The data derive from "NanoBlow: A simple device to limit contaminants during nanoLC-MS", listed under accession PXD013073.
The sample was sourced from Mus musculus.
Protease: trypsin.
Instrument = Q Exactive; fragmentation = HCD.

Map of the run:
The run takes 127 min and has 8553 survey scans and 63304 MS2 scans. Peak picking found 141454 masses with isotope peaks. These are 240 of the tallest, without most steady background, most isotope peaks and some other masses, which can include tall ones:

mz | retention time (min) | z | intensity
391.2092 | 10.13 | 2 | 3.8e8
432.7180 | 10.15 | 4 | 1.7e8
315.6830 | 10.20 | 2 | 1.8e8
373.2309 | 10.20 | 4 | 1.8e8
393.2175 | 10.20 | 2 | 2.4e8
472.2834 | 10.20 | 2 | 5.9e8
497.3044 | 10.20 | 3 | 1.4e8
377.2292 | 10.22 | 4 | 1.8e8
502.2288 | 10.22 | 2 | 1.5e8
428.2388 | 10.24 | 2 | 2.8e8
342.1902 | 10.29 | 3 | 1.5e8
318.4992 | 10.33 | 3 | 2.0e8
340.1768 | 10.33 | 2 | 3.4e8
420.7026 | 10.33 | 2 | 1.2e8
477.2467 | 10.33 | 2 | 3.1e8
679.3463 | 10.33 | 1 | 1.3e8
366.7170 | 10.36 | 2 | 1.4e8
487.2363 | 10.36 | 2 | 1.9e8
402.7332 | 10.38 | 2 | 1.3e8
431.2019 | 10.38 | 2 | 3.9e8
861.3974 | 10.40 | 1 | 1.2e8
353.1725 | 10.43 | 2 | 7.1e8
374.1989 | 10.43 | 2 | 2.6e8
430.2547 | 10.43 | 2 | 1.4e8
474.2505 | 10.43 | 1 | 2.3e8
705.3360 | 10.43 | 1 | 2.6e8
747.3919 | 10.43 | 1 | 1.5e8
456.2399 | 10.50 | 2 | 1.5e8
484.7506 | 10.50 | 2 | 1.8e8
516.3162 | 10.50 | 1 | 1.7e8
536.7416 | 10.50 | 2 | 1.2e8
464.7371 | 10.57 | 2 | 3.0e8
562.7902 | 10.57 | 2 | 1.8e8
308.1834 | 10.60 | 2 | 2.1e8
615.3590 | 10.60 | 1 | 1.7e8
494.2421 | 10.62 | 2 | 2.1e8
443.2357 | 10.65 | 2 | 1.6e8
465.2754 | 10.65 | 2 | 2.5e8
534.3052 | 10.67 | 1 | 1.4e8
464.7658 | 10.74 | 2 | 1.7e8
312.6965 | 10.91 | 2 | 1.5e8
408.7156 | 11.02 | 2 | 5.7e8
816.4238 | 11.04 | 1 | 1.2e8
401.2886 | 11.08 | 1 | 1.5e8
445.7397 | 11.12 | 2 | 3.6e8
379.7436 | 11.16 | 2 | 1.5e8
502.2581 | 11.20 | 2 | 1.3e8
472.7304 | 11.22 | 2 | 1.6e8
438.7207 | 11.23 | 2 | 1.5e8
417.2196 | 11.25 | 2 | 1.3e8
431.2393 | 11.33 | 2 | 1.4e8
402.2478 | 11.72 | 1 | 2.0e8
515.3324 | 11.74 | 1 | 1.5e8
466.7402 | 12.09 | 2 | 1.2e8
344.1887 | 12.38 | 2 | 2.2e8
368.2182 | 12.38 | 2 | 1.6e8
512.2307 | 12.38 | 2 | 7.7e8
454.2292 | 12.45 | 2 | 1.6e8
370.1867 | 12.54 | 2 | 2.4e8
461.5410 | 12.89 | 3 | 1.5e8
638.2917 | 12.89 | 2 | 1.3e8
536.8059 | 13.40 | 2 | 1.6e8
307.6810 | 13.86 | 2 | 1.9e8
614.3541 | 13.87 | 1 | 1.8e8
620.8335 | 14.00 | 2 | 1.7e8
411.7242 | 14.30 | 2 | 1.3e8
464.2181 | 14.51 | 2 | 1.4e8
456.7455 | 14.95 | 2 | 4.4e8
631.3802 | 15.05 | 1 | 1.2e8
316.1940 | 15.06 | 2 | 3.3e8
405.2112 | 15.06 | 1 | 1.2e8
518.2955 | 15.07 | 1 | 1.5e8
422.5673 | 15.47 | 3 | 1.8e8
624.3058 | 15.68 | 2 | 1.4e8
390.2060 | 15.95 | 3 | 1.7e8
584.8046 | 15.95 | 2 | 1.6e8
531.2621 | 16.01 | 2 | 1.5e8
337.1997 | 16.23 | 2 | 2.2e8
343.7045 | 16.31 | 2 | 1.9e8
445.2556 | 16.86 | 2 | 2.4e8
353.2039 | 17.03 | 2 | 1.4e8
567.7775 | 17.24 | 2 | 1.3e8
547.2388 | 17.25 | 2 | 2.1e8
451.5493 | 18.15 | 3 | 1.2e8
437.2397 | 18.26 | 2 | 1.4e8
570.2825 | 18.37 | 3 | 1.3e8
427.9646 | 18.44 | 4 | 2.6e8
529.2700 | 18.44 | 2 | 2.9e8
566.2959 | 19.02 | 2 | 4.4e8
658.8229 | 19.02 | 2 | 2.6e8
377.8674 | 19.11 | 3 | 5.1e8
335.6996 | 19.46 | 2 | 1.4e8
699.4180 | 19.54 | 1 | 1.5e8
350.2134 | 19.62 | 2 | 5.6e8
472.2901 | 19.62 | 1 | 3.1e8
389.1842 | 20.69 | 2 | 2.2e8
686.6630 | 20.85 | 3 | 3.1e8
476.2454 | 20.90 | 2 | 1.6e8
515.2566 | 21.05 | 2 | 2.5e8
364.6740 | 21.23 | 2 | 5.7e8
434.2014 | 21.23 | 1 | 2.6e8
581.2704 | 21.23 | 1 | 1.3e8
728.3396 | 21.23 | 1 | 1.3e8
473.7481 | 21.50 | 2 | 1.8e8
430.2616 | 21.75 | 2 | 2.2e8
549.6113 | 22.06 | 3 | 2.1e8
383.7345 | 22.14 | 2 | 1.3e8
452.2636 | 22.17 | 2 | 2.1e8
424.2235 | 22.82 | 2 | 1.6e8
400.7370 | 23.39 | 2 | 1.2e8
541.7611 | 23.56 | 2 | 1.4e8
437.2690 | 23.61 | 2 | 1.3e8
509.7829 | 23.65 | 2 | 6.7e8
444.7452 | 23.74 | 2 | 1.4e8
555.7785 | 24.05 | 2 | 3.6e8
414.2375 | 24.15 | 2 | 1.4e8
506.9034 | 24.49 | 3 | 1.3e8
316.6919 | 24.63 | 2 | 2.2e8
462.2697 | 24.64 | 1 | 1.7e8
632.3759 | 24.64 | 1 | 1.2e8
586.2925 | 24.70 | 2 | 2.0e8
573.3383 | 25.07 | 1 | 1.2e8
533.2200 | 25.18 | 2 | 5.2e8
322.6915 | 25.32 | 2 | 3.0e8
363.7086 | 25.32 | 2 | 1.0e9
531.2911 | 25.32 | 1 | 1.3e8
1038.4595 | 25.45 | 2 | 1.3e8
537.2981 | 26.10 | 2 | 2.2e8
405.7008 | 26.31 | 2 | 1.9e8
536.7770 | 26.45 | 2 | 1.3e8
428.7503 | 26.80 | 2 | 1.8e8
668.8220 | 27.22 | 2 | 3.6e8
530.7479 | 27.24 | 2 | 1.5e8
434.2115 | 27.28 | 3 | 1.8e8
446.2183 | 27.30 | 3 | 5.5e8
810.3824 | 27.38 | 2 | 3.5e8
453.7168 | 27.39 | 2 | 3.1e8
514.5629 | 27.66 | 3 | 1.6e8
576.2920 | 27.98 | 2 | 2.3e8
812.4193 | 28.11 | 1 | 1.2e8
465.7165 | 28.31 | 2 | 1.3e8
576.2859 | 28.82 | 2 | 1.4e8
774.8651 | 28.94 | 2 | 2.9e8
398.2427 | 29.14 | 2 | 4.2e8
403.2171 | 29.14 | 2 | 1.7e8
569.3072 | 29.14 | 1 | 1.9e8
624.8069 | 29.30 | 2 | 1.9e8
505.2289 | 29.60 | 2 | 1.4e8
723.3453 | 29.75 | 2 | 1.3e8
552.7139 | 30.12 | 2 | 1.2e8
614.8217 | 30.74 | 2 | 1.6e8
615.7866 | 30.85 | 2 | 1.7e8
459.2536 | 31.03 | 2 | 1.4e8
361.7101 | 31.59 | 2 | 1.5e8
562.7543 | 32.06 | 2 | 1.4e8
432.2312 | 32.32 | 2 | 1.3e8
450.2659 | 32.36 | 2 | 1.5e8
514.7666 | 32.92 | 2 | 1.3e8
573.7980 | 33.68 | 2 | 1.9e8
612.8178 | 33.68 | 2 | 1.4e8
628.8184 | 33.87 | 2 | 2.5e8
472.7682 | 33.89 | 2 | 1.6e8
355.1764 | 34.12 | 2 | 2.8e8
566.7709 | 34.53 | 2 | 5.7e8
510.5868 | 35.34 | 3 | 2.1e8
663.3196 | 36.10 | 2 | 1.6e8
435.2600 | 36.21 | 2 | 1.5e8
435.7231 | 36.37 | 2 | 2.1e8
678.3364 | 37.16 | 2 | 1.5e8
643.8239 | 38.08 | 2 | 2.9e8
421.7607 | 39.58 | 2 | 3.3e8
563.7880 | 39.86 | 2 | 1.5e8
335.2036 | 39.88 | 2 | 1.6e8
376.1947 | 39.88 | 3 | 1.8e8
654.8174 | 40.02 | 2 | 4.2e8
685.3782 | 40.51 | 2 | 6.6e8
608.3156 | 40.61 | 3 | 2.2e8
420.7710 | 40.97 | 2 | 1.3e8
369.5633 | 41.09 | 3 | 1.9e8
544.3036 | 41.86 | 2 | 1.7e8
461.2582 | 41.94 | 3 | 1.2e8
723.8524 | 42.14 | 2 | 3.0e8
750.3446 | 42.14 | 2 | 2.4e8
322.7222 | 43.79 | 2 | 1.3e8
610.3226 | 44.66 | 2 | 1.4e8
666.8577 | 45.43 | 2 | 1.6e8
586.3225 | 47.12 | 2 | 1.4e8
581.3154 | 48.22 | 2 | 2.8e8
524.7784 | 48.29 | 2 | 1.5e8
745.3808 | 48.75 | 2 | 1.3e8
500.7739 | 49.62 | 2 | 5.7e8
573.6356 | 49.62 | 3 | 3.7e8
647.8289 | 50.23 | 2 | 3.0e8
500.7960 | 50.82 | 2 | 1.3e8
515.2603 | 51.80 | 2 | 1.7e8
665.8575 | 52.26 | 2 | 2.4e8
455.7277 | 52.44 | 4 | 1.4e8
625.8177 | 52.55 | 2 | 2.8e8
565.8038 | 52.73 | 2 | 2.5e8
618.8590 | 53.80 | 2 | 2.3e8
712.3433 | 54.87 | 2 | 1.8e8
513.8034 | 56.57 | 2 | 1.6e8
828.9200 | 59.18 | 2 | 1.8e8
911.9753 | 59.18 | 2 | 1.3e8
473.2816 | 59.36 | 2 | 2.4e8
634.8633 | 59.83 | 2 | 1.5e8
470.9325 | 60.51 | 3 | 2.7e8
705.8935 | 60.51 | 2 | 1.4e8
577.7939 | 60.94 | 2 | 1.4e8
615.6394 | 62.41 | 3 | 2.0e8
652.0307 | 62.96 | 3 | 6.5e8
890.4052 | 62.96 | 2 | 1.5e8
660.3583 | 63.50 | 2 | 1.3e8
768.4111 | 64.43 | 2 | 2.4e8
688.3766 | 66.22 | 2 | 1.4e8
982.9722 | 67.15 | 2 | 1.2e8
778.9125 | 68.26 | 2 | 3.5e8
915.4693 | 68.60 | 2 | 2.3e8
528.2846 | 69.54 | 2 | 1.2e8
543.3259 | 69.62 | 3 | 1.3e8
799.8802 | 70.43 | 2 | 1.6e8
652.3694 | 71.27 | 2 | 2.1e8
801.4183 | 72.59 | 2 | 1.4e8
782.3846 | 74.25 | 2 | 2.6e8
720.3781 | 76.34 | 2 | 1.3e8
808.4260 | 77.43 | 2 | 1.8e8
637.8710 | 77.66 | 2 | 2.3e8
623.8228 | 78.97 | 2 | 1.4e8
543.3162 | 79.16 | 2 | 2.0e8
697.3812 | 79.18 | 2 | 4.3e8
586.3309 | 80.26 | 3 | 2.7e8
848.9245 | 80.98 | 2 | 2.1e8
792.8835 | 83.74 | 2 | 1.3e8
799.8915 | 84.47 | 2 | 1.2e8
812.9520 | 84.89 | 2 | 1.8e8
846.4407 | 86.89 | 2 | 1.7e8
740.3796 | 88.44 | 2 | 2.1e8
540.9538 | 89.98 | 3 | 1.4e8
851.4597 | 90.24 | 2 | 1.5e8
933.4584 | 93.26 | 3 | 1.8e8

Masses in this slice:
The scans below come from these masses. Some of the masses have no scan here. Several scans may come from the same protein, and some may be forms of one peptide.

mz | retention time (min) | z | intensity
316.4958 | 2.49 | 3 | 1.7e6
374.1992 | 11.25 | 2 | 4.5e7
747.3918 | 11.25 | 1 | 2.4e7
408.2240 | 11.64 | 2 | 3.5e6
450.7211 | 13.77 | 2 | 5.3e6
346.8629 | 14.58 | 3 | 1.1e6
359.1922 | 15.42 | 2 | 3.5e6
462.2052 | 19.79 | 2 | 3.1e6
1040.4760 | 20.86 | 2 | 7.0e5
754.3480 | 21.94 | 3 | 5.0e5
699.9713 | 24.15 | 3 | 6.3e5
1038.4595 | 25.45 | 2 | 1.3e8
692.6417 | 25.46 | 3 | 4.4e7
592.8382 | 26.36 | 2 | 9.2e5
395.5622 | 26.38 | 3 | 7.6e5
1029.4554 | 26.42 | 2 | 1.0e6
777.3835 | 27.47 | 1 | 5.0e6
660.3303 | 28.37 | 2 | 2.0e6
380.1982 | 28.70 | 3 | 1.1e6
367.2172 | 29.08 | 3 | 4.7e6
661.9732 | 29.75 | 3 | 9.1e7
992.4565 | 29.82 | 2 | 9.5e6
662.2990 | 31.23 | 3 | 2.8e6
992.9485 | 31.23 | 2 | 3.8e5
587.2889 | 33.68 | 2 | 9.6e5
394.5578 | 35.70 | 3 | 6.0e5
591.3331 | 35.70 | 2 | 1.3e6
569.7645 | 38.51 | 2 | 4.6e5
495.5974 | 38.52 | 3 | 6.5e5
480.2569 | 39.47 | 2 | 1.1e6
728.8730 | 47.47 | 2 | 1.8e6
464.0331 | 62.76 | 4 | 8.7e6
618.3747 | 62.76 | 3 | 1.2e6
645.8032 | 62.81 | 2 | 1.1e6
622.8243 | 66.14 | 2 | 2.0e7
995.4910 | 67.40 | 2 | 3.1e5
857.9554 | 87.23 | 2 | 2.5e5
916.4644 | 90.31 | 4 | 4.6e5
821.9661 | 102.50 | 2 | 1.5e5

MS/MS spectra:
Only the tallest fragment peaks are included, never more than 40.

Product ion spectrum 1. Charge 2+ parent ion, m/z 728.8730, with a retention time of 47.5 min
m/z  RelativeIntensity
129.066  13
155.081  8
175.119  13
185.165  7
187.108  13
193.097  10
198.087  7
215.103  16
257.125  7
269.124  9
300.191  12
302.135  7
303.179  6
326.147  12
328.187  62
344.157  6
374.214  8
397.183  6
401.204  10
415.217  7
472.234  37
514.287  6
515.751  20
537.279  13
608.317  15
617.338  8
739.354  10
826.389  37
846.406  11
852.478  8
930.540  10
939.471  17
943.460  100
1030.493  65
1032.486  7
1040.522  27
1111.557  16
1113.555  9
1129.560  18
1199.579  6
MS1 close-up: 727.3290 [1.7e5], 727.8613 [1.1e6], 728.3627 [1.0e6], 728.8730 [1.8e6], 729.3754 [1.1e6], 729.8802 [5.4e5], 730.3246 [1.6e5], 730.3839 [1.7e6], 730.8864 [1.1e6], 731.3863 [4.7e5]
Peptide: VDIVSPGGDNAGSLR (confidence 99%)
From: G protein-regulated inducer of neurite outgrowth 1 (Gprin1, Q3UNH4)
Marked peaks: 175.119 (y1 +R) | 617.338 (y6) | 846.406 (y9 +GGD) | 943.460 (y10 +P) | 472.234 (y10^2) | 1030.493 (y11 +S) | 515.751 (y11^2) | 1129.560 (y12 +V) | 215.103 (b2 +VD) | 328.187 (b3 +I) | 514.287 (b5 +VS) | 1111.557 (y12-H2O) | 187.108 (a2) | 300.191 (a3) | 129.066 (internal-AG) | 155.081 (internal-PG) | 415.217 (internal-DIVS)

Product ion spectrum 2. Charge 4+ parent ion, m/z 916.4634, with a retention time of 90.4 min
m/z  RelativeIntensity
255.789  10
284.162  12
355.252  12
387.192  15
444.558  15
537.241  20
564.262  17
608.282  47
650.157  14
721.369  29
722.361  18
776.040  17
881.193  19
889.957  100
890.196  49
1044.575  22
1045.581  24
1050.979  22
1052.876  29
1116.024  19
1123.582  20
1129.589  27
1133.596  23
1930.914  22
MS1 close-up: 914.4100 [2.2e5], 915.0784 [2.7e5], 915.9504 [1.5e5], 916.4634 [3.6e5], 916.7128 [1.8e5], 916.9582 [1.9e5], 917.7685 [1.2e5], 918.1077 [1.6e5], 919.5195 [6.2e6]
Peptide: none found

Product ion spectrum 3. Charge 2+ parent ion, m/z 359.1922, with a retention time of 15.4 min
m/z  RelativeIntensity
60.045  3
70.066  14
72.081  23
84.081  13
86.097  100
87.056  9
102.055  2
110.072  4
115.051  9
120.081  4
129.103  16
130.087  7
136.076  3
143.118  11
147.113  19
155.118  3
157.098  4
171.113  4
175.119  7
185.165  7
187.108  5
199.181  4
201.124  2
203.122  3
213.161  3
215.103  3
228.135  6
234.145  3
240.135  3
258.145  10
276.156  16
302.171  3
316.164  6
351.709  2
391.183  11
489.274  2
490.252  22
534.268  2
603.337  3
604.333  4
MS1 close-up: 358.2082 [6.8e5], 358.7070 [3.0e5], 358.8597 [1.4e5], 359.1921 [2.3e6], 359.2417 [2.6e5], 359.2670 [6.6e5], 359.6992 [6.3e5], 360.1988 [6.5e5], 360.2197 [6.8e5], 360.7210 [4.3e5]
Peptide: GGLVDEK (confidence 99%)
From: C-terminal-binding protein 1 (Ctbp1, O88712) (or a close relative)
Marked peaks: 147.113 (y1 +K) | 276.156 (y2 +E) | 391.183 (y3 +D) | 490.252 (y4 +V) | 603.337 (y5 +L) | 302.171 (y5^2) | 115.051 (b2 +GG) | 228.135 (b3 +L) | 129.103 (y1-H2O) | 130.087 (y1-NH3) | 258.145 (y2-H2O) | 87.056 (a2) | 143.118 (internal-GL-CO) | 171.113 (internal-GL) | 185.165 (internal-LV-CO) | 187.108 (internal-VD-CO) | 213.161 (internal-LV) | 215.103 (internal-VD) | 72.081 (Imm-V) | 84.081 (Imm-K-NH3) | 86.097 (Imm-L/I) | 102.055 (Imm-E)

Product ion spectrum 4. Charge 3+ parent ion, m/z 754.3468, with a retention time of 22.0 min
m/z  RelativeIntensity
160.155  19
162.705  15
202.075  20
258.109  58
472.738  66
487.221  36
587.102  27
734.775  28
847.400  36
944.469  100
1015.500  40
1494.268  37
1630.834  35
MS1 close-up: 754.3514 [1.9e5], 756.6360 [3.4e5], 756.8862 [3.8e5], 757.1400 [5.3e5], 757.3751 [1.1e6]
Peptide: AGEASAESTGAADGAAPE(+57.02)EGEAKK (confidence 10%); else AGEASAESTGAADGAAPEE(+57.02)GEAKK (confidence 10%); else AGEASAESTGAADGAAPEEGE(+57.02)AKK (confidence 10%); else AGEASAESTGAADGAAPEEGEAK(+57.02)K (confidence 10%)
From: Brain acid soluble protein 1 (Basp1, Q91XV3), if the peptide is right
Marked peaks for the leading candidate: 847.400 (y7) | 944.469 (y8 +P) | 472.738 (y8^2) | 1015.500 (y9 +A) | 258.109 (b3 +AGE) | 487.221 (b6 +ASA)

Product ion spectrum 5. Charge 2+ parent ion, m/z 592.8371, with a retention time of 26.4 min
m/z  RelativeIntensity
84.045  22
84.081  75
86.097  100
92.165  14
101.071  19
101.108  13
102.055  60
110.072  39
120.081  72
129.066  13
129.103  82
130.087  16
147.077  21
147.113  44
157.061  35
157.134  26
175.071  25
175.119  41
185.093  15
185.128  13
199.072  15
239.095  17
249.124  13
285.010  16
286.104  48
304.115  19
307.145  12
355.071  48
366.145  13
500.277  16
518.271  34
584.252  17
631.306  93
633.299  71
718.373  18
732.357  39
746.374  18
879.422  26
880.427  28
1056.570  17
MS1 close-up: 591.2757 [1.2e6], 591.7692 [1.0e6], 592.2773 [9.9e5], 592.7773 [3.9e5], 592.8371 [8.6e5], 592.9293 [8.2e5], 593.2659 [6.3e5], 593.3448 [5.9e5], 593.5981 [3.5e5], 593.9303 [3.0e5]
Peptide: KGPALAIQSGDK (confidence 90%)
From: RNA-binding protein 14 (Rbm14, Q8C2Q3)
Marked peaks: 147.113 (y1 +K) | 718.373 (y7) | 500.277 (y10^2 +PAL) | 1056.570 (y11 +G) | 129.103 (y1-H2O) | 130.087 (y1-NH3) | 101.108 (a1) | 84.045 (Imm-Q-NH3) | 84.081 (Imm-K-NH3) | 86.097 (Imm-L/I) | 101.071 (Imm-Q)
Probably co-isolated: HM(+15.99)ALDM(+15.99)GNEIDTQNR, charge 3, m/z 592.93; its peaks: 175.119 (y1) | 518.271 (y4) | 584.252 (b5) | 633.299 (y5) | 746.374 (y6)

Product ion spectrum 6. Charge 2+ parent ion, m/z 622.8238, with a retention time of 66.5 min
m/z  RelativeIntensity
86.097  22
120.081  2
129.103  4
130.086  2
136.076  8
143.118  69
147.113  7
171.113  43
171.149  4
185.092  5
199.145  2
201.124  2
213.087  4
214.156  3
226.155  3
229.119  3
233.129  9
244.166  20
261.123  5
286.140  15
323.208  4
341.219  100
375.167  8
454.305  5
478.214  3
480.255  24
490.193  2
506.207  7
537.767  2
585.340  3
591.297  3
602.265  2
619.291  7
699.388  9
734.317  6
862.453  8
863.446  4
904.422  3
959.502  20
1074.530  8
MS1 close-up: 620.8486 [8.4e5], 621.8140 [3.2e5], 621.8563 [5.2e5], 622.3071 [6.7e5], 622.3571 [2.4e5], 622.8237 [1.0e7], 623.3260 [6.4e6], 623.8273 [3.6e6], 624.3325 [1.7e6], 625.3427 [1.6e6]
Peptide: GLDPYNMLPPK (confidence 99%)
From: Cytochrome c oxidase subunit 5B, mitochondrial (Cox5b, P19536)
Marked peaks: 147.113 (y1 +K) | 244.166 (y2 +P) | 341.219 (y3 +P) | 454.305 (y4 +L) | 585.340 (y5 +M) | 699.388 (y6 +N) | 862.453 (y7 +Y) | 959.502 (y8 +P) | 480.255 (y8^2) | 1074.530 (y9 +D) | 537.767 (y9^2) | 171.113 (b2 +GL) | 286.140 (b3 +D) | 904.422 (b8) | 129.103 (y1-H2O) | 130.086 (y1-NH3) | 226.155 (y2-H2O) | 323.208 (y3-H2O) | 143.118 (a2) | 185.092 (internal-DP-CO) | 201.124 (internal-LD-CO) | 213.087 (internal-DP) | 229.119 (internal-LD) | 233.129 (internal-PY-CO) | 261.123 (internal-PY) | 375.167 (internal-PYN) | 490.193 (internal-DPYN) | 506.207 (internal-PYNM) | 619.291 (internal-PYNML) | 86.097 (Imm-L/I) | 136.076 (Imm-Y)

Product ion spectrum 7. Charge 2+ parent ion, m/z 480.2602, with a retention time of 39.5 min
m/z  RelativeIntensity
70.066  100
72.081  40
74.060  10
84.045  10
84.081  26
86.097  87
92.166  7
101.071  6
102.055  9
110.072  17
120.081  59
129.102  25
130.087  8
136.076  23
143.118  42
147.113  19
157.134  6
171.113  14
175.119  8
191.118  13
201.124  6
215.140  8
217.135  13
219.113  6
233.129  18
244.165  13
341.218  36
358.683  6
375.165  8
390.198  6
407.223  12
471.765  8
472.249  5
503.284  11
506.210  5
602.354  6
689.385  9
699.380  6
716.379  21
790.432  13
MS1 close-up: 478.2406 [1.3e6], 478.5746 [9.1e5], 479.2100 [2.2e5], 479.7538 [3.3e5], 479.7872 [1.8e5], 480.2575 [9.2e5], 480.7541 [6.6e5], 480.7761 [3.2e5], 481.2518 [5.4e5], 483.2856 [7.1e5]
Against scan 6, the neutral mass is about 285.13 Da lighter. Recurring here: that scan's y1, y2, y3 and y6.
Peptide: PYNMLPPK (confidence 99%)
From: Cytochrome c oxidase subunit 5B, mitochondrial (Cox5b, P19536)
Marked peaks: 147.113 (y1 +K) | 244.165 (y2 +P) | 341.218 (y3 +P) | 699.380 (y6 +NML) | 375.165 (b3 +PYN) | 506.210 (b4 +M) | 129.102 (y1-H2O) | 130.087 (y1-NH3) | 233.129 (a2) | 70.066 (Imm-P) | 84.081 (Imm-K-NH3) | 86.097 (Imm-L/I) | 136.076 (Imm-Y)

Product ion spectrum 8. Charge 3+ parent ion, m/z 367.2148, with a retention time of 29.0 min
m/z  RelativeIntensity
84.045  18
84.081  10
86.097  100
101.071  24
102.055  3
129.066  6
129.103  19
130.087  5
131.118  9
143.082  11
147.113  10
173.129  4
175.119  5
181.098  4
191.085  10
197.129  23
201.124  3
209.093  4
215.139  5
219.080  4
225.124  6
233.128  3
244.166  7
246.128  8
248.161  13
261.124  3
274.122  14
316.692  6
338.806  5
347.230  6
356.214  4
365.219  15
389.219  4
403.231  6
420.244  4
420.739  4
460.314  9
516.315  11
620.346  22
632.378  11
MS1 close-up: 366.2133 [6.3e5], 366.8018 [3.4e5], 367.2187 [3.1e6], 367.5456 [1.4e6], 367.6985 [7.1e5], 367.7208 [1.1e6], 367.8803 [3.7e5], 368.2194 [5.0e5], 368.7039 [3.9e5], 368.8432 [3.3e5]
Peptide: EIQPPYKPK (confidence 60%)
Marked peaks: 147.113 (y1 +K) | 244.166 (y2 +P) | 632.378 (y5 +PYK) | 316.692 (y5^2) | 365.219 (y6^2 +P) | 129.103 (y1-H2O) | 130.087 (y1-NH3) | 420.739 (y7-NH3^2) | 225.124 (b2-H2O) | 102.055 (a1) | 215.139 (a2) | 389.219 (internal-PYK) | 84.045 (Imm-E-H2O) | 84.081 (Imm-K-NH3) | 86.097 (Imm-L/I) | 101.071 (Imm-Q)

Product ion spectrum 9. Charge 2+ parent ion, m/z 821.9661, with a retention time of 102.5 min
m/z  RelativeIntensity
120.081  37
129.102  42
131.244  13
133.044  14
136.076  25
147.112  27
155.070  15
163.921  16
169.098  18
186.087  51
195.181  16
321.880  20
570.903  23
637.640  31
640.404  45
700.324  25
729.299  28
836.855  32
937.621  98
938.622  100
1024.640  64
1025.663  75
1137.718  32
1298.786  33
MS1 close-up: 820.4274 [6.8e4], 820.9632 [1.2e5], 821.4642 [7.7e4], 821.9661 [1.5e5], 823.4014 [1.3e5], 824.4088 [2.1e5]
Peptide: unassigned

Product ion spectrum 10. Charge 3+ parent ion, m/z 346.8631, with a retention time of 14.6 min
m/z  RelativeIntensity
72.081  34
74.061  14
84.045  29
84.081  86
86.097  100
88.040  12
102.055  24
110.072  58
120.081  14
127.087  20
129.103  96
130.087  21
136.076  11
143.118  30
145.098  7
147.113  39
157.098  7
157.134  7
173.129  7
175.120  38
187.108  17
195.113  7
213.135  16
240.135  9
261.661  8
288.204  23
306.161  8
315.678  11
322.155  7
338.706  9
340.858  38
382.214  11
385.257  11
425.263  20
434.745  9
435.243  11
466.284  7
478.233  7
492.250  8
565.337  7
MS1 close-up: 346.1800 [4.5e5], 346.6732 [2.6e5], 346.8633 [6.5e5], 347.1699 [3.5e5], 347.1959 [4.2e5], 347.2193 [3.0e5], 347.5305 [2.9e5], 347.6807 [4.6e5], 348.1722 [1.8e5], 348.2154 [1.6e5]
Peptide: EKENIHLR (confidence 85%)
From: ERC protein 2 (Erc2, Q6PH08)
Marked peaks: 175.120 (y1 +R) | 288.204 (y2 +L) | 425.263 (y3 +H) | 213.135 (y3^2) | 382.214 (y6-H2O^2) | 240.135 (b2-H2O) | 102.055 (a1) | 340.858 (prec-H2O^3) | 84.045 (Imm-E-H2O) | 84.081 (Imm-K-NH3) | 86.097 (Imm-L/I) | 110.072 (Imm-H)

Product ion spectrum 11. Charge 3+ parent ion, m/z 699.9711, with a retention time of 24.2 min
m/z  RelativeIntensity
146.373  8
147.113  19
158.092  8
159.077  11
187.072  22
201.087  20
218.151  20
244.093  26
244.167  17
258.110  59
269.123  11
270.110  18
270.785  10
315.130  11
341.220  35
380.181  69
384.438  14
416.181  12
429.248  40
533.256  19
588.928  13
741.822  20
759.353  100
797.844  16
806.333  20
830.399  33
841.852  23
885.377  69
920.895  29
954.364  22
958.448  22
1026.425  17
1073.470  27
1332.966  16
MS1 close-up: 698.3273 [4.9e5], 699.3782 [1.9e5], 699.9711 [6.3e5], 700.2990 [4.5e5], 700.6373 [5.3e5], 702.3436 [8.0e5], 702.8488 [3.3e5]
Peptide: AGEASAESTGAADGAAPEEGEAK with a sodium ion in place of a proton (+21.982 Da); the site is not settled (confidence 90%)
From: Brain acid soluble protein 1 (Basp1, Q91XV3)
Marked peaks: 147.113 (y1 +K) | 218.151 (y2 +A) | 533.256 (y5 +EGE) | 759.353 (y7 +PE) | 380.181 (y7^2) | 830.399 (y8 +A) | 958.448 (y10 +GA) | 1073.470 (y11 +D) | 806.333 (y17^2) | 841.852 (y18^2 +A) | 885.377 (y19^2 +S) | 920.895 (y20^2 +A) | 258.110 (b3 +AGE) | 416.181 (b5 +AS) | 954.364 (b11) | 159.077 (internal-AS) | 187.072 (internal-GE) | 201.087 (internal-EA) | 244.093 (internal-ADG) | 315.130 (internal-GAAD)

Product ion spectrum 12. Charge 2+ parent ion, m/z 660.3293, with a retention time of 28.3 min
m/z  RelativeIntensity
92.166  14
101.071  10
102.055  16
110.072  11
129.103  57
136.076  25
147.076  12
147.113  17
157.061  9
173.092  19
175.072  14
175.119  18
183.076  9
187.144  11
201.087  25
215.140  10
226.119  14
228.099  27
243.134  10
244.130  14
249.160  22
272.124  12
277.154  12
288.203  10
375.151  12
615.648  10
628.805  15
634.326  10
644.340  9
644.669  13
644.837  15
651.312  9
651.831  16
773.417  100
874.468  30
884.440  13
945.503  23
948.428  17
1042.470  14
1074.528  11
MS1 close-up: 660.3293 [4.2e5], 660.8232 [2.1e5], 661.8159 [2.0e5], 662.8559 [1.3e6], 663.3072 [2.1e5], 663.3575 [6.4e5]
Peptide: SSAEATPTASEIR (confidence 99%)
From: G protein-regulated inducer of neurite outgrowth 1 (Gprin1, Q3UNH4)
Marked peaks: 175.119 (y1 +R) | 288.203 (y2 +I) | 773.417 (y7) | 874.468 (y8 +T) | 945.503 (y9 +A) | 175.072 (b2 +SS) | 375.151 (b4 +AE) | 157.061 (b2-H2O) | 228.099 (b3-H2O) | 147.076 (a2) | 272.124 (internal-AEA) | 102.055 (Imm-E)

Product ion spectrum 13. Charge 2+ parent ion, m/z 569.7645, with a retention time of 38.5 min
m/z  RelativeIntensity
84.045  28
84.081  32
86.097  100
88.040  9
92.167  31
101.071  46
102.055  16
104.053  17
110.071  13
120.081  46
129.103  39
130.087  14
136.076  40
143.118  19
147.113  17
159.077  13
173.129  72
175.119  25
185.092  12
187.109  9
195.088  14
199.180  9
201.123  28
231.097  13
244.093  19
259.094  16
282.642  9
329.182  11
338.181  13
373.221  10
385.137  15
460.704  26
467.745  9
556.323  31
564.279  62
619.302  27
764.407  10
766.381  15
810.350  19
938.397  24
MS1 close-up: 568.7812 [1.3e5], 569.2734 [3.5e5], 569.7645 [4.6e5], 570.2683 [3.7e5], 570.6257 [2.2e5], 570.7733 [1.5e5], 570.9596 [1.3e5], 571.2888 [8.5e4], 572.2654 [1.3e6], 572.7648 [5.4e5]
Peptide: SLQMDPEYR (confidence 98%)
From: Vesicle-fusing ATPase (Nsf, P46460)
Marked peaks: 175.119 (y1 +R) | 338.181 (y2 +Y) | 564.279 (y4 +PE) | 282.642 (y4^2) | 810.350 (y6 +MD) | 938.397 (y7 +Q) | 201.123 (b2 +SL) | 329.182 (b3 +Q) | 460.704 (y7-H2O^2) | 173.129 (a2) | 84.045 (Imm-E-H2O) | 86.097 (Imm-L/I) | 88.040 (Imm-D) | 101.071 (Imm-Q) | 102.055 (Imm-E) | 104.053 (Imm-M) | 136.076 (Imm-Y)

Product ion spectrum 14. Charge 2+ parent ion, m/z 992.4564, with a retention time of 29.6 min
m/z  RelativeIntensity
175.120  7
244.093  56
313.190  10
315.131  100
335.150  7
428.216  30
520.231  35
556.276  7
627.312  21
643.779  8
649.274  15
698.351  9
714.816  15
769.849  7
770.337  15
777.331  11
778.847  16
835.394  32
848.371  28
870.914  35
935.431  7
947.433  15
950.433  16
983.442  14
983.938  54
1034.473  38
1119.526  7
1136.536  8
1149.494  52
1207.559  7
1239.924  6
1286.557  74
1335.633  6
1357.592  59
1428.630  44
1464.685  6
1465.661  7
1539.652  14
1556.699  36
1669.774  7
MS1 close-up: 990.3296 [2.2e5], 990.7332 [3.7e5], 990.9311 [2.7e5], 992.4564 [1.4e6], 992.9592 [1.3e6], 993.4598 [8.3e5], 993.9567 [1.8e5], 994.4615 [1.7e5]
Peptide: NEAIQAAHDSVAQEGQC(+57.02)R (confidence 99%)
From: Ubiquitin carboxyl-terminal hydrolase isozyme L1 (Uchl1, Q9R0P9)
Marked peaks: 175.120 (y1 +R) | 335.150 (y2 +C(+57.02)) | 520.231 (y4 +GQ) | 649.274 (y5 +E) | 777.331 (y6 +Q) | 848.371 (y7 +A) | 947.433 (y8 +V) | 1034.473 (y9 +S) | 1149.494 (y10 +D) | 1286.557 (y11 +H) | 643.779 (y11^2) | 1357.592 (y12 +A) | 1428.630 (y13 +A) | 714.816 (y13^2) | 1556.699 (y14 +Q) | 778.847 (y14^2) | 1669.774 (y15 +I) | 870.914 (y16^2 +A) | 935.431 (y17^2 +E) | 244.093 (b2 +NE) | 315.131 (b3 +A) | 428.216 (b4 +I) | 556.276 (b5 +Q) | 627.312 (b6 +A) | 698.351 (b7 +A) | 950.433 (b9 +HD) | 1136.536 (b11 +SV) | 1207.559 (b12 +A) | 1335.633 (b13 +Q) | 1464.685 (b14 +E) | 1539.652 (y14-NH3) | 769.849 (y14-H2O^2) | 770.337 (y14-NH3^2) | 983.442 (prec-H2O^2) | 983.938 (prec-NH3^2) | 313.190 (internal-AIQ)

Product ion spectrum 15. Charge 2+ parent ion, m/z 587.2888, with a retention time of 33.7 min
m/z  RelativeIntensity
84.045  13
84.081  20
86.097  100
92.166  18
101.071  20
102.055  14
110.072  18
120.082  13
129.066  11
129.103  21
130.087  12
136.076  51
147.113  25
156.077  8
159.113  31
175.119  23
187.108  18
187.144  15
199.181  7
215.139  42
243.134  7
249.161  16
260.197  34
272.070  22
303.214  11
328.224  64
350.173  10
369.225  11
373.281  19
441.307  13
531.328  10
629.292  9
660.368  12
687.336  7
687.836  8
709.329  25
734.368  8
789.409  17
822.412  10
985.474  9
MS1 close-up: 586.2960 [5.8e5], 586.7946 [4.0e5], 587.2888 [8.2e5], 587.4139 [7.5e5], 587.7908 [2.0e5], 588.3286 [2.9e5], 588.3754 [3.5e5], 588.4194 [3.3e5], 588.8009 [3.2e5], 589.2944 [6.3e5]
Peptide: (-17.03)-QC(+57.02)IEEVEKR (confidence 99%)
From: Active breakpoint cluster region-related protein (Abr, Q5SSL4)
Marked peaks: 175.119 (y1 +R) | 303.214 (y2 +K) | 531.328 (y4 +VE) | 660.368 (y5 +E) | 789.409 (y6 +E) | 272.070 (b2 +(-17.03)-QC(+57.02)) | 84.045 (a1) | 84.081 (Imm-K-NH3) | 86.097 (Imm-L/I) | 101.071 (Imm-Q) | 102.055 (Imm-E)

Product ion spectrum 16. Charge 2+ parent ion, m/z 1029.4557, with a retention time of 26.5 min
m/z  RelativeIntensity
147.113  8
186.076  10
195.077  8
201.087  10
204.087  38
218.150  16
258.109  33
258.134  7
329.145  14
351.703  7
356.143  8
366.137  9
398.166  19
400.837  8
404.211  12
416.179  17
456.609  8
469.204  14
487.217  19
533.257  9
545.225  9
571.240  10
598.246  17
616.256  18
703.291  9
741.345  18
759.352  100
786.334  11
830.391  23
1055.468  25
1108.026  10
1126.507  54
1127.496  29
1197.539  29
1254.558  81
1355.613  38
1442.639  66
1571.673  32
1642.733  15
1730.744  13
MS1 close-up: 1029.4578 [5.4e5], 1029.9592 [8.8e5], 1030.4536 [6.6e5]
Against scan 11, the neutral mass is about 39.99 Da lighter. The peaks in common include scan 11's b3, b5, y1, y2, y5, y7 and y8.
Peptide: AGEASAESTGAAD(-18.01)GAAPEEGEAK (confidence 85%)
From: Brain acid soluble protein 1 (Basp1, Q91XV3)
Marked peaks: 147.113 (y1 +K) | 218.150 (y2 +A) | 404.211 (y4 +GE) | 533.257 (y5 +E) | 759.352 (y7 +PE) | 830.391 (y8 +A) | 1055.468 (y11 +D(-18.01)GA) | 1126.507 (y12 +A) | 1197.539 (y13 +A) | 1254.558 (y14 +G) | 1355.613 (y15 +T) | 1442.639 (y16 +S) | 1571.673 (y17 +E) | 1642.733 (y18 +A) | 258.109 (b3 +AGE) | 329.145 (b4 +A) | 416.179 (b5 +S) | 487.217 (b6 +A) | 616.256 (b7 +E) | 703.291 (b8 +S) | 741.345 (y7-H2O) | 398.166 (b5-H2O) | 469.204 (b6-H2O) | 598.246 (b7-H2O) | 201.087 (internal-EA) | 356.143 (internal-PEE)

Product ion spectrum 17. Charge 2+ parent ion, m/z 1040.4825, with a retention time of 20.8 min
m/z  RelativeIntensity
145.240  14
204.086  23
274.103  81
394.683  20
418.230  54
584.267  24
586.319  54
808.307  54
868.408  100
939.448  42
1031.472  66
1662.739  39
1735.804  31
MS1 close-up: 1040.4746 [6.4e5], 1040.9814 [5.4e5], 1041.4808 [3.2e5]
Peptide: SDAAPAASDSKPSSAEPAPSSK with a sodium ion in place of a proton (+21.982 Da) (unlocalised) (confidence 40%)
From: Brain acid soluble protein 1 (Basp1, Q91XV3), if the peptide is right
Marked peaks: 418.230 (y4) | 586.319 (y6 +PA) | 1735.804 (y18) | 868.408 (y18^2) | 939.448 (y20^2 +AA) | 274.103 (b3 +SDA) | 584.267 (b7) | 808.307 (b9 +SD(+21.98)) | 1031.472 (prec-H2O^2)

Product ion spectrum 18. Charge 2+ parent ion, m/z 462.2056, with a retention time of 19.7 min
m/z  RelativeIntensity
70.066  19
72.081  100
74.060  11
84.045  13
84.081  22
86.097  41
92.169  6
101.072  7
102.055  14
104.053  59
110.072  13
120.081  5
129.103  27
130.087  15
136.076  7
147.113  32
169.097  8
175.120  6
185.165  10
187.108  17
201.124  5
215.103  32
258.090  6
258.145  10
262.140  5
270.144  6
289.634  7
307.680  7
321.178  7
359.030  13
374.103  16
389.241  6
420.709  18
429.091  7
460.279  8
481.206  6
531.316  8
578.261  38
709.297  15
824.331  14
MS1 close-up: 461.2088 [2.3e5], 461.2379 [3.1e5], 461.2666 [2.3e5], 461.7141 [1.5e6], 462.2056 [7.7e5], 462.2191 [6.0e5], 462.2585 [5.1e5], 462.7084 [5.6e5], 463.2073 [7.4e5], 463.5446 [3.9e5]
Peptide: VDMPC(+57.02)SSK (confidence 99%)
From: G protein-regulated inducer of neurite outgrowth 1 (Gprin1, Q3UNH4)
Marked peaks: 147.113 (y1 +K) | 321.178 (y3 +SS) | 481.206 (y4 +C(+57.02)) | 578.261 (y5 +P) | 289.634 (y5^2) | 709.297 (y6 +M) | 824.331 (y7 +D) | 215.103 (b2 +VD) | 129.103 (y1-H2O) | 130.087 (y1-NH3) | 187.108 (a2) | 258.090 (internal-PC(+57.02)) | 70.066 (Imm-P) | 72.081 (Imm-V) | 84.081 (Imm-K-NH3) | 104.053 (Imm-M)

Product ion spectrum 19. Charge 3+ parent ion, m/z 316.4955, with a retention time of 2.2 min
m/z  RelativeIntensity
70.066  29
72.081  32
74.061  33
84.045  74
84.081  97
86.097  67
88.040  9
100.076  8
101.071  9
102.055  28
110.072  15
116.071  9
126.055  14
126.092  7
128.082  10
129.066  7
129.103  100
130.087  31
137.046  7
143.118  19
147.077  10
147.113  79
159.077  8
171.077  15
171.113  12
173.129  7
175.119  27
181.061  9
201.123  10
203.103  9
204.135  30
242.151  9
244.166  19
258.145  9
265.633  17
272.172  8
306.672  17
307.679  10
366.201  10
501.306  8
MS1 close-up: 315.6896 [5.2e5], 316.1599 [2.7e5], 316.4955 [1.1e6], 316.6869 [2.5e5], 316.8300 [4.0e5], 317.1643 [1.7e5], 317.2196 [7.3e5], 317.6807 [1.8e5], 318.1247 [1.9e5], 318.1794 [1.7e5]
Peptide: ESTEEKPK (confidence 45%); else ESTEKPEK (confidence 45%)
From: Brain acid soluble protein 1 (Basp1, Q91XV3), if the peptide is right
Marked peaks for the leading candidate: 147.113 (y1 +K) | 74.061 (y1^2) | 244.166 (y2 +P) | 501.306 (y4 +EK) | 366.201 (y6^2 +TE) | 129.103 (y1-H2O) | 130.087 (y1-NH3) | 242.151 (y4-H2O^2) | 306.672 (y5-H2O^2) | 102.055 (a1) | 70.066 (Imm-P) | 84.045 (Imm-E-H2O) | 84.081 (Imm-K-NH3)

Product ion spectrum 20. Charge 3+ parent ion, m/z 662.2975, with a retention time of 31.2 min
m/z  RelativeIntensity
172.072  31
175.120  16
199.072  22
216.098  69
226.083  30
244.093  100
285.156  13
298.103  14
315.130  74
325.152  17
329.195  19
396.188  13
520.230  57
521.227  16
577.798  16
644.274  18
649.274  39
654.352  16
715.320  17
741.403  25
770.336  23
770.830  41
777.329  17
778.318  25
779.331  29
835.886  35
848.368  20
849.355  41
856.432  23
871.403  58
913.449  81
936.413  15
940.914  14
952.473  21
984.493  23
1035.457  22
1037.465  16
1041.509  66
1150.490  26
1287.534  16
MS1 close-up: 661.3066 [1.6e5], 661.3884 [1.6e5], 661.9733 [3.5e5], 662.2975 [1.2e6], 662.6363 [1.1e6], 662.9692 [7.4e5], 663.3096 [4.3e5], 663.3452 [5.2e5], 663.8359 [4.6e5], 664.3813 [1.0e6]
Compared with scan 14, this peptide measures about 0.97 Da heavier. Shared peaks include scan 14's b2, b3, y1, y4 and y5. Moved by the same mass: scan 14's y6 to 778.318, y7 to 849.355, y9 to 1035.457, y10 to 1150.490, y11 to 1287.534.
Peptide: NEAIQAAHDSVAQ(+0.98)EGQC(+57.02)R (confidence 98%)
From: Ubiquitin carboxyl-terminal hydrolase isozyme L1 (Uchl1, Q9R0P9)
Marked peaks: 175.120 (y1 +R) | 520.230 (y4 +GQC(+57.02)) | 649.274 (y5 +E) | 778.318 (y6 +Q(+0.98)) | 849.355 (y7 +A) | 1035.457 (y9 +SV) | 1150.490 (y10 +D) | 1287.534 (y11 +H) | 644.274 (y11^2) | 835.886 (y15^2) | 871.403 (y16^2 +A) | 244.093 (b2 +NE) | 315.130 (b3 +A) | 1037.465 (b10) | 770.336 (y14-H2O^2) | 770.830 (y14-NH3^2) | 226.083 (b2-H2O) | 298.103 (b3-NH3) | 216.098 (a2)

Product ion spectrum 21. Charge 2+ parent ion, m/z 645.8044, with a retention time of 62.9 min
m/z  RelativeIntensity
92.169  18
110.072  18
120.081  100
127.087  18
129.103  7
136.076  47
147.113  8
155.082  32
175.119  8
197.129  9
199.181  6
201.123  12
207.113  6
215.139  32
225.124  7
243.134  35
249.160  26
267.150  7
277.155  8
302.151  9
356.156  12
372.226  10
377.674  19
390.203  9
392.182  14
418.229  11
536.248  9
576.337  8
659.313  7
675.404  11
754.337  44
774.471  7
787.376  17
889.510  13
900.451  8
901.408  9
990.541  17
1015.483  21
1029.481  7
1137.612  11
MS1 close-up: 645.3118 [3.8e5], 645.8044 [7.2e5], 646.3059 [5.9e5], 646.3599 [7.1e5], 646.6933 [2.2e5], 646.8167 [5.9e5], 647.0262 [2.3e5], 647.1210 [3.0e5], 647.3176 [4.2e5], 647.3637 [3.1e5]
Peptide: ELFFPETAHEA (confidence 90%)
From: Phosphomannomutase 1 (Pmm1, O35621)
Marked peaks: 356.156 (y3 +HEA) | 754.337 (y7) | 377.674 (y7^2) | 901.408 (y8 +F) | 243.134 (b2 +EL) | 390.203 (b3 +F) | 225.124 (b2-H2O) | 215.139 (a2) | 536.248 (internal-PETAH) | 110.072 (Imm-H) | 120.081 (Imm-F)
Probably co-isolated: GPFTDVVTTNLK, charge 2, m/z 646.36; its peaks: 147.113 (y1) | 155.082 (b2) | 302.151 (b3) | 576.337 (y5) | 675.404 (y6) | 774.471 (y7) | 990.541 (y9) | 1137.612 (y10)

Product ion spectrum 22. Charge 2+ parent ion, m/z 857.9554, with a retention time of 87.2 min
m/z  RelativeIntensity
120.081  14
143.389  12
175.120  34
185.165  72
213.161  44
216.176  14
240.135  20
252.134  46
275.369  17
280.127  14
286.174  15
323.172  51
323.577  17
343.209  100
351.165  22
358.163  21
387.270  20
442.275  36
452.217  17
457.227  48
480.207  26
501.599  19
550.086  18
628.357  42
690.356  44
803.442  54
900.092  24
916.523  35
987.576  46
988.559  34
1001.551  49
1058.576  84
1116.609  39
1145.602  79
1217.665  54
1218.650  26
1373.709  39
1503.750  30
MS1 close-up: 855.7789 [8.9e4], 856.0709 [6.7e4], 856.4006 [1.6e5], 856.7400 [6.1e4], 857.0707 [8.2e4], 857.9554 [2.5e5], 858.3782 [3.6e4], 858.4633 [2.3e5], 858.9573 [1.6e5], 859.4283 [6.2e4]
Peptide: VIEDLSGPYIWVPAR (confidence 90%)
From: Disks large homolog 4 (Dlg4, Q62108)
Marked peaks: 175.120 (y1 +R) | 343.209 (y3 +PA) | 442.275 (y4 +V) | 628.357 (y5 +W) | 1001.551 (y8 +PYI) | 1058.576 (y9 +G) | 1145.602 (y10 +S) | 1373.709 (y12 +DL) | 213.161 (b2 +VI) | 457.227 (b4 +ED) | 185.165 (a2)
Probably co-isolated: EPAAETEALLGMDLVR, charge 2, m/z 857.94; its peaks: 387.270 (y3) | 690.356 (y6) | 803.442 (y7) | 916.523 (y8) | 1116.609 (y10)

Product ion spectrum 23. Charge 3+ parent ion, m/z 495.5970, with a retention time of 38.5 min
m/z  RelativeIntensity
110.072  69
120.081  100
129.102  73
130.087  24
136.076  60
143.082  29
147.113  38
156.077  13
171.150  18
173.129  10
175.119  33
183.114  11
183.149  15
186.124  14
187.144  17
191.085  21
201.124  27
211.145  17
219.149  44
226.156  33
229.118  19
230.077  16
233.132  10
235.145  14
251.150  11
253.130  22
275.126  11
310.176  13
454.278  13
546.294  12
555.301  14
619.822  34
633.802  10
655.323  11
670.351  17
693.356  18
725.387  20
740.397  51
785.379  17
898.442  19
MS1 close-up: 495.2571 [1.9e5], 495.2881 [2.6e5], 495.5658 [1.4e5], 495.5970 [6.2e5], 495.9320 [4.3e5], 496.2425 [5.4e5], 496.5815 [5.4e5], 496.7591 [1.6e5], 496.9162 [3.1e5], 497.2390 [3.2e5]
Peptide: VFEGSPKPEEPLR (confidence 90%)
From: Neutral cholesterol ester hydrolase 1 (Nceh1, Q8BLF1)
Marked peaks: 175.119 (y1 +R) | 740.397 (y6) | 555.301 (y10^2) | 619.822 (y11^2 +E) | 693.356 (y12^2 +F) | 546.294 (y10-H2O^2) | 219.149 (a2) | 120.081 (Imm-F)

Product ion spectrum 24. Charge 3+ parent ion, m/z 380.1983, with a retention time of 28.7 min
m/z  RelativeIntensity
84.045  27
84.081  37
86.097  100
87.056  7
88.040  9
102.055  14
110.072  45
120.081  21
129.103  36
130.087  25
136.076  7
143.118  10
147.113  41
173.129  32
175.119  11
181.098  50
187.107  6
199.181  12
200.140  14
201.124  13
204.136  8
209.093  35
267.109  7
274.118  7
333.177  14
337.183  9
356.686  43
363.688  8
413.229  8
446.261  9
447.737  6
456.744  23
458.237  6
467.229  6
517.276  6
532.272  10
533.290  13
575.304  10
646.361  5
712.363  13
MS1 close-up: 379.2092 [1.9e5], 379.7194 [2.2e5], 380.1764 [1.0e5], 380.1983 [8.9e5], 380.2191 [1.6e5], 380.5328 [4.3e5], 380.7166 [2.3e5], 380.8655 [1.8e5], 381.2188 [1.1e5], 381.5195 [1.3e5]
Peptide: EPSLHEIGEK (confidence 99%)
From: Fibroblast growth factor 12 (Fgf12, P61329)
Marked peaks: 147.113 (y1 +K) | 333.177 (y3 +GE) | 446.261 (y4 +I) | 575.304 (y5 +E) | 712.363 (y6 +H) | 356.686 (y6^2) | 413.229 (y7^2 +L) | 456.744 (y8^2 +S) | 337.183 (y9^3 +P) | 129.103 (y1-H2O) | 130.087 (y1-NH3) | 447.737 (y8-H2O^2) | 209.093 (b2-H2O) | 102.055 (a1) | 173.129 (internal-SL-CO) | 201.124 (internal-SL) | 267.109 (internal-HE) | 467.229 (internal-SLHE) | 84.045 (Imm-E-H2O) | 84.081 (Imm-K-NH3) | 86.097 (Imm-L/I) | 110.072 (Imm-H)

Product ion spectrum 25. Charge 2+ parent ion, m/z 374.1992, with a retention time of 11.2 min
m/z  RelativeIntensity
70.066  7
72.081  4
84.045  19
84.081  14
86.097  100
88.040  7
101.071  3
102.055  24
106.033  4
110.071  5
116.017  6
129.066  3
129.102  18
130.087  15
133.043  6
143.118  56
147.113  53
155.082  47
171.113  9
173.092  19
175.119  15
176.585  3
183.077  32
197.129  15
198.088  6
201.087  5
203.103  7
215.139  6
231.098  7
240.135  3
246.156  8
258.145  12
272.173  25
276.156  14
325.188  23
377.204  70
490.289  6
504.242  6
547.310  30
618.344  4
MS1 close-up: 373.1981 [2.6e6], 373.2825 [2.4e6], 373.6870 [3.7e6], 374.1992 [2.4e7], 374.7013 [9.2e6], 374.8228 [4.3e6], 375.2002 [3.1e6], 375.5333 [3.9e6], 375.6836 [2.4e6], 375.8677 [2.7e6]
Peptide: EAGITEK (confidence 99%)
From: Triosephosphate isomerase (Tpi1, P17751)
Marked peaks: 147.113 (y1 +K) | 276.156 (y2 +E) | 377.204 (y3 +T) | 490.289 (y4 +I) | 547.310 (y5 +G) | 618.344 (y6 +A) | 201.087 (b2 +EA) | 129.102 (y1-H2O) | 130.087 (y1-NH3) | 258.145 (y2-H2O) | 183.077 (b2-H2O) | 102.055 (a1) | 173.092 (a2) | 101.071 (internal-AG-CO) | 129.066 (internal-AG) | 143.118 (internal-GI-CO) | 171.113 (internal-GI) | 197.129 (internal-IT-H2O) | 203.103 (internal-TE-CO) | 215.139 (internal-IT) | 231.098 (internal-TE) | 84.045 (Imm-E-H2O) | 84.081 (Imm-K-NH3) | 86.097 (Imm-L/I)

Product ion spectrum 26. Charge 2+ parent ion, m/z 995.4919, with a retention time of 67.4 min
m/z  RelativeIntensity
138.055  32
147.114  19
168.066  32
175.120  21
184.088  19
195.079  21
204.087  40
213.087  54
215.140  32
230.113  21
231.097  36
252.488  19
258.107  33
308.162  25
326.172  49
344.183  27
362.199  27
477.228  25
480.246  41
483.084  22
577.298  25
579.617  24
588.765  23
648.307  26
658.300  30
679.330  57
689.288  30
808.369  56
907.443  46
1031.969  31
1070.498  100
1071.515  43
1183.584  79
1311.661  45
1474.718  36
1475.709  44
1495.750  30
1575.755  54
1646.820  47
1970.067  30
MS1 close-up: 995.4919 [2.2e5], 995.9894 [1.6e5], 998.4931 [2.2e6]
Peptide: ETIATYQLYVETTDASGK (confidence 99%)
From: Cadherin-13 (Cdh13, Q9WTR5)
Marked peaks: 147.114 (y1 +K) | 362.199 (y4 +ASG) | 477.228 (y5 +D) | 808.369 (y8 +ETT) | 907.443 (y9 +V) | 1070.498 (y10 +Y) | 1183.584 (y11 +L) | 1474.718 (y13 +YQ) | 1575.755 (y14 +T) | 1646.820 (y15 +A) | 231.097 (b2 +ET) | 344.183 (b3 +I) | 679.330 (b6 +ATY) | 1311.661 (b11) | 213.087 (b2-H2O) | 326.172 (b3-H2O) | 1495.750 (b13-H2O) | 215.140 (internal-TI)

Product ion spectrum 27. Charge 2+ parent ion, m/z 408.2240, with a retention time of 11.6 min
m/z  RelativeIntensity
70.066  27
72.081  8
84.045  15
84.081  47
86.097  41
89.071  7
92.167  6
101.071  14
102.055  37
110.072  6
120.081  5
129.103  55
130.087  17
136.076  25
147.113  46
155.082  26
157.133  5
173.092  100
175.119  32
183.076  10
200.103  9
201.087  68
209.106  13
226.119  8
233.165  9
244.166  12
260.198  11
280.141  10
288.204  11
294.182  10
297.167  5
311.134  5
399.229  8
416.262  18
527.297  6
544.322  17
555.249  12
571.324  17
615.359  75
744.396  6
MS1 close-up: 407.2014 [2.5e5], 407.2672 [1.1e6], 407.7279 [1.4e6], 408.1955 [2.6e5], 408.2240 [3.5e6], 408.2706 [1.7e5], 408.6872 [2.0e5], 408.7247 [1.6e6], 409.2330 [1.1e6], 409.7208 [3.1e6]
Peptide: AEAQQLR (confidence 99%)
From: Hsp90 co-chaperone Cdc37 (Cdc37, Q61081)
Marked peaks: 175.119 (y1 +R) | 288.204 (y2 +L) | 416.262 (y3 +Q) | 544.322 (y4 +Q) | 615.359 (y5 +A) | 744.396 (y6 +E) | 201.087 (b2 +AE) | 527.297 (y4-NH3) | 183.076 (b2-H2O) | 173.092 (a2) | 200.103 (internal-AQ) | 84.045 (Imm-E-H2O) | 86.097 (Imm-L/I) | 101.071 (Imm-Q) | 102.055 (Imm-E)

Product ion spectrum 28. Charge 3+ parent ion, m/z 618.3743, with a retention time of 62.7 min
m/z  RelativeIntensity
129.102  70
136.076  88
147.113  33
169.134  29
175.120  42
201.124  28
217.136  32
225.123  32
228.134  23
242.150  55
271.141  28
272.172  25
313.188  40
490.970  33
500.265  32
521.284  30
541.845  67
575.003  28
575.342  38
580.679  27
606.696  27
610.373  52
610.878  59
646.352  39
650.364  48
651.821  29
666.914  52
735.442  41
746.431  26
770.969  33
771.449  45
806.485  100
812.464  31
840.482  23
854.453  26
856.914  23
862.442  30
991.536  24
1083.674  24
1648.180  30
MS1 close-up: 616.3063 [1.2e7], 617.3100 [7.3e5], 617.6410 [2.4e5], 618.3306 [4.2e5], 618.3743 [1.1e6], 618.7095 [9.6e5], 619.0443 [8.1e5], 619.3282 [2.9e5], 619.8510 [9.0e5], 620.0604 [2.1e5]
Peptide: LQAAHLHPIAIFIRPR (confidence 99%)
From: Disks large homolog 4 (Dlg4, Q62108)
Marked peaks: 175.120 (y1 +R) | 272.172 (y2 +P) | 541.845 (y9^2) | 610.373 (y10^2 +H) | 666.914 (y11^2 +L) | 735.442 (y12^2 +H) | 770.969 (y13^2 +A) | 806.485 (y14^2 +A) | 580.679 (y15^3 +Q) | 242.150 (b2 +LQ) | 313.188 (b3 +A) | 521.284 (b5 +AH) | 225.123 (b2-NH3) | 271.141 (internal-QAA) | 610.878 (y10^2 isotope)

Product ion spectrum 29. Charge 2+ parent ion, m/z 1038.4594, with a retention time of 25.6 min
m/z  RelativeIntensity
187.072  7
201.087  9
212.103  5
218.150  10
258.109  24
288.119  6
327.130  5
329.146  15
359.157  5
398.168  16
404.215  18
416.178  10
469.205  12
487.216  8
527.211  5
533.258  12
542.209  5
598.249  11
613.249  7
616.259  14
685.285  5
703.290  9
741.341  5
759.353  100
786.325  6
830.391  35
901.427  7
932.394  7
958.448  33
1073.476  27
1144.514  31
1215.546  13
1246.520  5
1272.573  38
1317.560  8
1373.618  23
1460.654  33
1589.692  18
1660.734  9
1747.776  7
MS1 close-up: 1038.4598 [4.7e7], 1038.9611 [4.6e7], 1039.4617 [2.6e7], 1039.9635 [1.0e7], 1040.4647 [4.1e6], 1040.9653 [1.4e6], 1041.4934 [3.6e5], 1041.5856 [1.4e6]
Compared with scan 16, this peptide measures about 18.01 Da heavier. Shared peaks include that scan's b6, b7, b8, y2, y4, y5, y7 and y8. Shifted by that mass: that scan's y11 to 1073.476, y12 to 1144.514, y13 to 1215.546, y14 to 1272.573, y15 to 1373.618.
Peptide: AGEASAESTGAADGAAPEEGEAK (confidence 99%)
From: Brain acid soluble protein 1 (Basp1, Q91XV3)
Marked peaks: 218.150 (y2 +AK) | 404.215 (y4 +GE) | 533.258 (y5 +E) | 759.353 (y7 +PE) | 830.391 (y8 +A) | 901.427 (y9 +A) | 958.448 (y10 +G) | 1073.476 (y11 +D) | 1144.514 (y12 +A) | 1215.546 (y13 +A) | 1272.573 (y14 +G) | 1373.618 (y15 +T) | 1460.654 (y16 +S) | 1589.692 (y17 +E) | 1660.734 (y18 +A) | 1747.776 (y19 +S) | 258.109 (b3 +AGE) | 329.146 (b4 +A) | 416.178 (b5 +S) | 487.216 (b6 +A) | 616.259 (b7 +E) | 703.290 (b8 +S) | 932.394 (b11 +TGA) | 1246.520 (b15) | 1317.560 (b16 +A) | 741.341 (y7-H2O) | 398.168 (b5-H2O) | 469.205 (b6-H2O) | 598.249 (b7-H2O) | 685.285 (b8-H2O) | 786.325 (b9-H2O) | 187.072 (internal-GE) | 201.087 (internal-EA) | 288.119 (internal-EAS) | 359.157 (internal-EASA) | 542.209 (internal-PEEGE) | 613.249 (internal-PEEGEA)

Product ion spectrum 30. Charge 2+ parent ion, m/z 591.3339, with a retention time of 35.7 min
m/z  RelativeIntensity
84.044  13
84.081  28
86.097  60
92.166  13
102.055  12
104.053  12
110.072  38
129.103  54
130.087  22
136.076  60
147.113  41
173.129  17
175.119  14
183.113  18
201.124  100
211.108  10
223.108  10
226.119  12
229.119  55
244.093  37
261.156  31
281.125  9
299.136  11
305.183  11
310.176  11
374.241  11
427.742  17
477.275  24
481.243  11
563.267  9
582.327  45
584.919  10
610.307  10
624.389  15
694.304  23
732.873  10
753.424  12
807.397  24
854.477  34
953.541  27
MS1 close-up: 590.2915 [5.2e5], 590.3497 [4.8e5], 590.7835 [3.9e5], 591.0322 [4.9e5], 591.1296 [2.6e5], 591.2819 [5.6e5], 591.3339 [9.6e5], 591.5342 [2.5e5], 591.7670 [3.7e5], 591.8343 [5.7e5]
Peptide: EVVTEHLINK (confidence 99%)
From: Cullin-3 (Cul3, Q9JLV5)
Marked peaks: 147.113 (y1 +K) | 261.156 (y2 +N) | 374.241 (y3 +I) | 624.389 (y5 +HL) | 753.424 (y6 +E) | 854.477 (y7 +T) | 427.742 (y7^2) | 953.541 (y8 +V) | 477.275 (y8^2) | 229.119 (b2 +EV) | 129.103 (y1-H2O) | 130.087 (y1-NH3) | 211.108 (b2-H2O) | 310.176 (b3-H2O) | 102.055 (a1) | 201.124 (a2) | 582.327 (prec-H2O^2) | 481.243 (internal-TEHL) | 84.044 (Imm-E-H2O) | 84.081 (Imm-K-NH3) | 86.097 (Imm-L/I) | 110.072 (Imm-H)
Probably co-isolated: GDAMIMEETGK, charge 2, m/z 591.26; its peaks: 244.093 (b3) | 305.183 (y3) | 563.267 (y5) | 807.397 (y7)

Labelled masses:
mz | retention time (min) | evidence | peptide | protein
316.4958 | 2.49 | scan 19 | ESTEEKPK (only a guess) | Basp1, if the peptide is right
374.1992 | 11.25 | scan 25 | EAGITEK | Tpi1
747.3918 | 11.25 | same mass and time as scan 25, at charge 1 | EAGITEK | Tpi1
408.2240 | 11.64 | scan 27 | AEAQQLR | Cdc37
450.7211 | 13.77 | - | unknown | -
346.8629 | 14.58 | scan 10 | EKENIHLR | Erc2
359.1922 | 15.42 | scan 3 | GGLVDEK | Ctbp1 (or a close relative)
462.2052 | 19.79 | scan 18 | VDMPC(+57.02)SSK | Gprin1
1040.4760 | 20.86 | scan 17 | SDAAPAASDSKPSSAEPAPSSK and a sodium ion in place of a proton (+21.982 Da), position not fixed by the fragments (only a guess) | Basp1, if the peptide is right
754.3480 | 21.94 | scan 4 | AGEASAESTGAADGAAPE(+57.02)EGEAKK (only a guess) | Basp1, if the peptide is right
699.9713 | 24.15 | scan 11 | AGEASAESTGAADGAAPEEGEAK and a sodium ion in place of a proton (+21.982 Da), position not fixed by the fragments | Basp1
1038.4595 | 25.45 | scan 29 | AGEASAESTGAADGAAPEEGEAK | Basp1
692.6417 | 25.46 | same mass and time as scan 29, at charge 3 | AGEASAESTGAADGAAPEEGEAK | Basp1
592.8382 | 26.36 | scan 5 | KGPALAIQSGDK | Rbm14
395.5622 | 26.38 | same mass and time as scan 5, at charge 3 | KGPALAIQSGDK | Rbm14
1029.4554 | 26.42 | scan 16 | AGEASAESTGAAD(-18.01)GAAPEEGEAK | Basp1
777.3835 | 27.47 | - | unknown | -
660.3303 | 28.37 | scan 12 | SSAEATPTASEIR | Gprin1
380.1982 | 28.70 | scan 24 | EPSLHEIGEK | Fgf12
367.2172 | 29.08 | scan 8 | EIQPPYKPK (uncertain) | -
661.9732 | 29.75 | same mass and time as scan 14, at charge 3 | NEAIQAAHDSVAQEGQC(+57.02)R | Uchl1
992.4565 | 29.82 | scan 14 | NEAIQAAHDSVAQEGQC(+57.02)R | Uchl1
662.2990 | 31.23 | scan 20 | NEAIQAAHDSVAQ(+0.98)EGQC(+57.02)R | Uchl1
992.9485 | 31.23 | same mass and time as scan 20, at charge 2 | NEAIQAAHDSVAQ(+0.98)EGQC(+57.02)R | Uchl1
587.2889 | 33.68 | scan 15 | (-17.03)-QC(+57.02)IEEVEKR | Abr
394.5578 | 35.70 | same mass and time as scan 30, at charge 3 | EVVTEHLINK | Cul3
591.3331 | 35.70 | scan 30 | EVVTEHLINK | Cul3
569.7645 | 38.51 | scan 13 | SLQMDPEYR | Nsf
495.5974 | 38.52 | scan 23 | VFEGSPKPEEPLR | Nceh1
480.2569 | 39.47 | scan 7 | PYNMLPPK | Cox5b
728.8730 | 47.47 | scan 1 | VDIVSPGGDNAGSLR | Gprin1
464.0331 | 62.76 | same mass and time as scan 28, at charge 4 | LQAAHLHPIAIFIRPR | Dlg4
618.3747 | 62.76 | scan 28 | LQAAHLHPIAIFIRPR | Dlg4
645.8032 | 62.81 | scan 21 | ELFFPETAHEA | Pmm1
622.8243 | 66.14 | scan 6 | GLDPYNMLPPK | Cox5b
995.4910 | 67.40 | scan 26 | ETIATYQLYVETTDASGK | Cdh13
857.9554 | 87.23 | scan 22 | VIEDLSGPYIWVPAR | Dlg4
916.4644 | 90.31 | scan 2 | unknown | -
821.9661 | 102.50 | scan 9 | unknown | -

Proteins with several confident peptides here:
- Scans 1, 12 and 18: 3 peptides of G protein-regulated inducer of neurite outgrowth 1 (Gprin1, Q3UNH4). These scans cover residues 86-98 and 170-192 of its 932 residues.
- Scans 6 and 7: 2 peptides of Cytochrome c oxidase subunit 5B, mitochondrial (Cox5b, P19536). These scans cover residues 57-67 of its 128 residues.
- Scans 22 and 28: 2 peptides of Disks large homolog 4 (Dlg4, Q62108). These scans cover residues 638-653 and 707-721 of its 724 residues.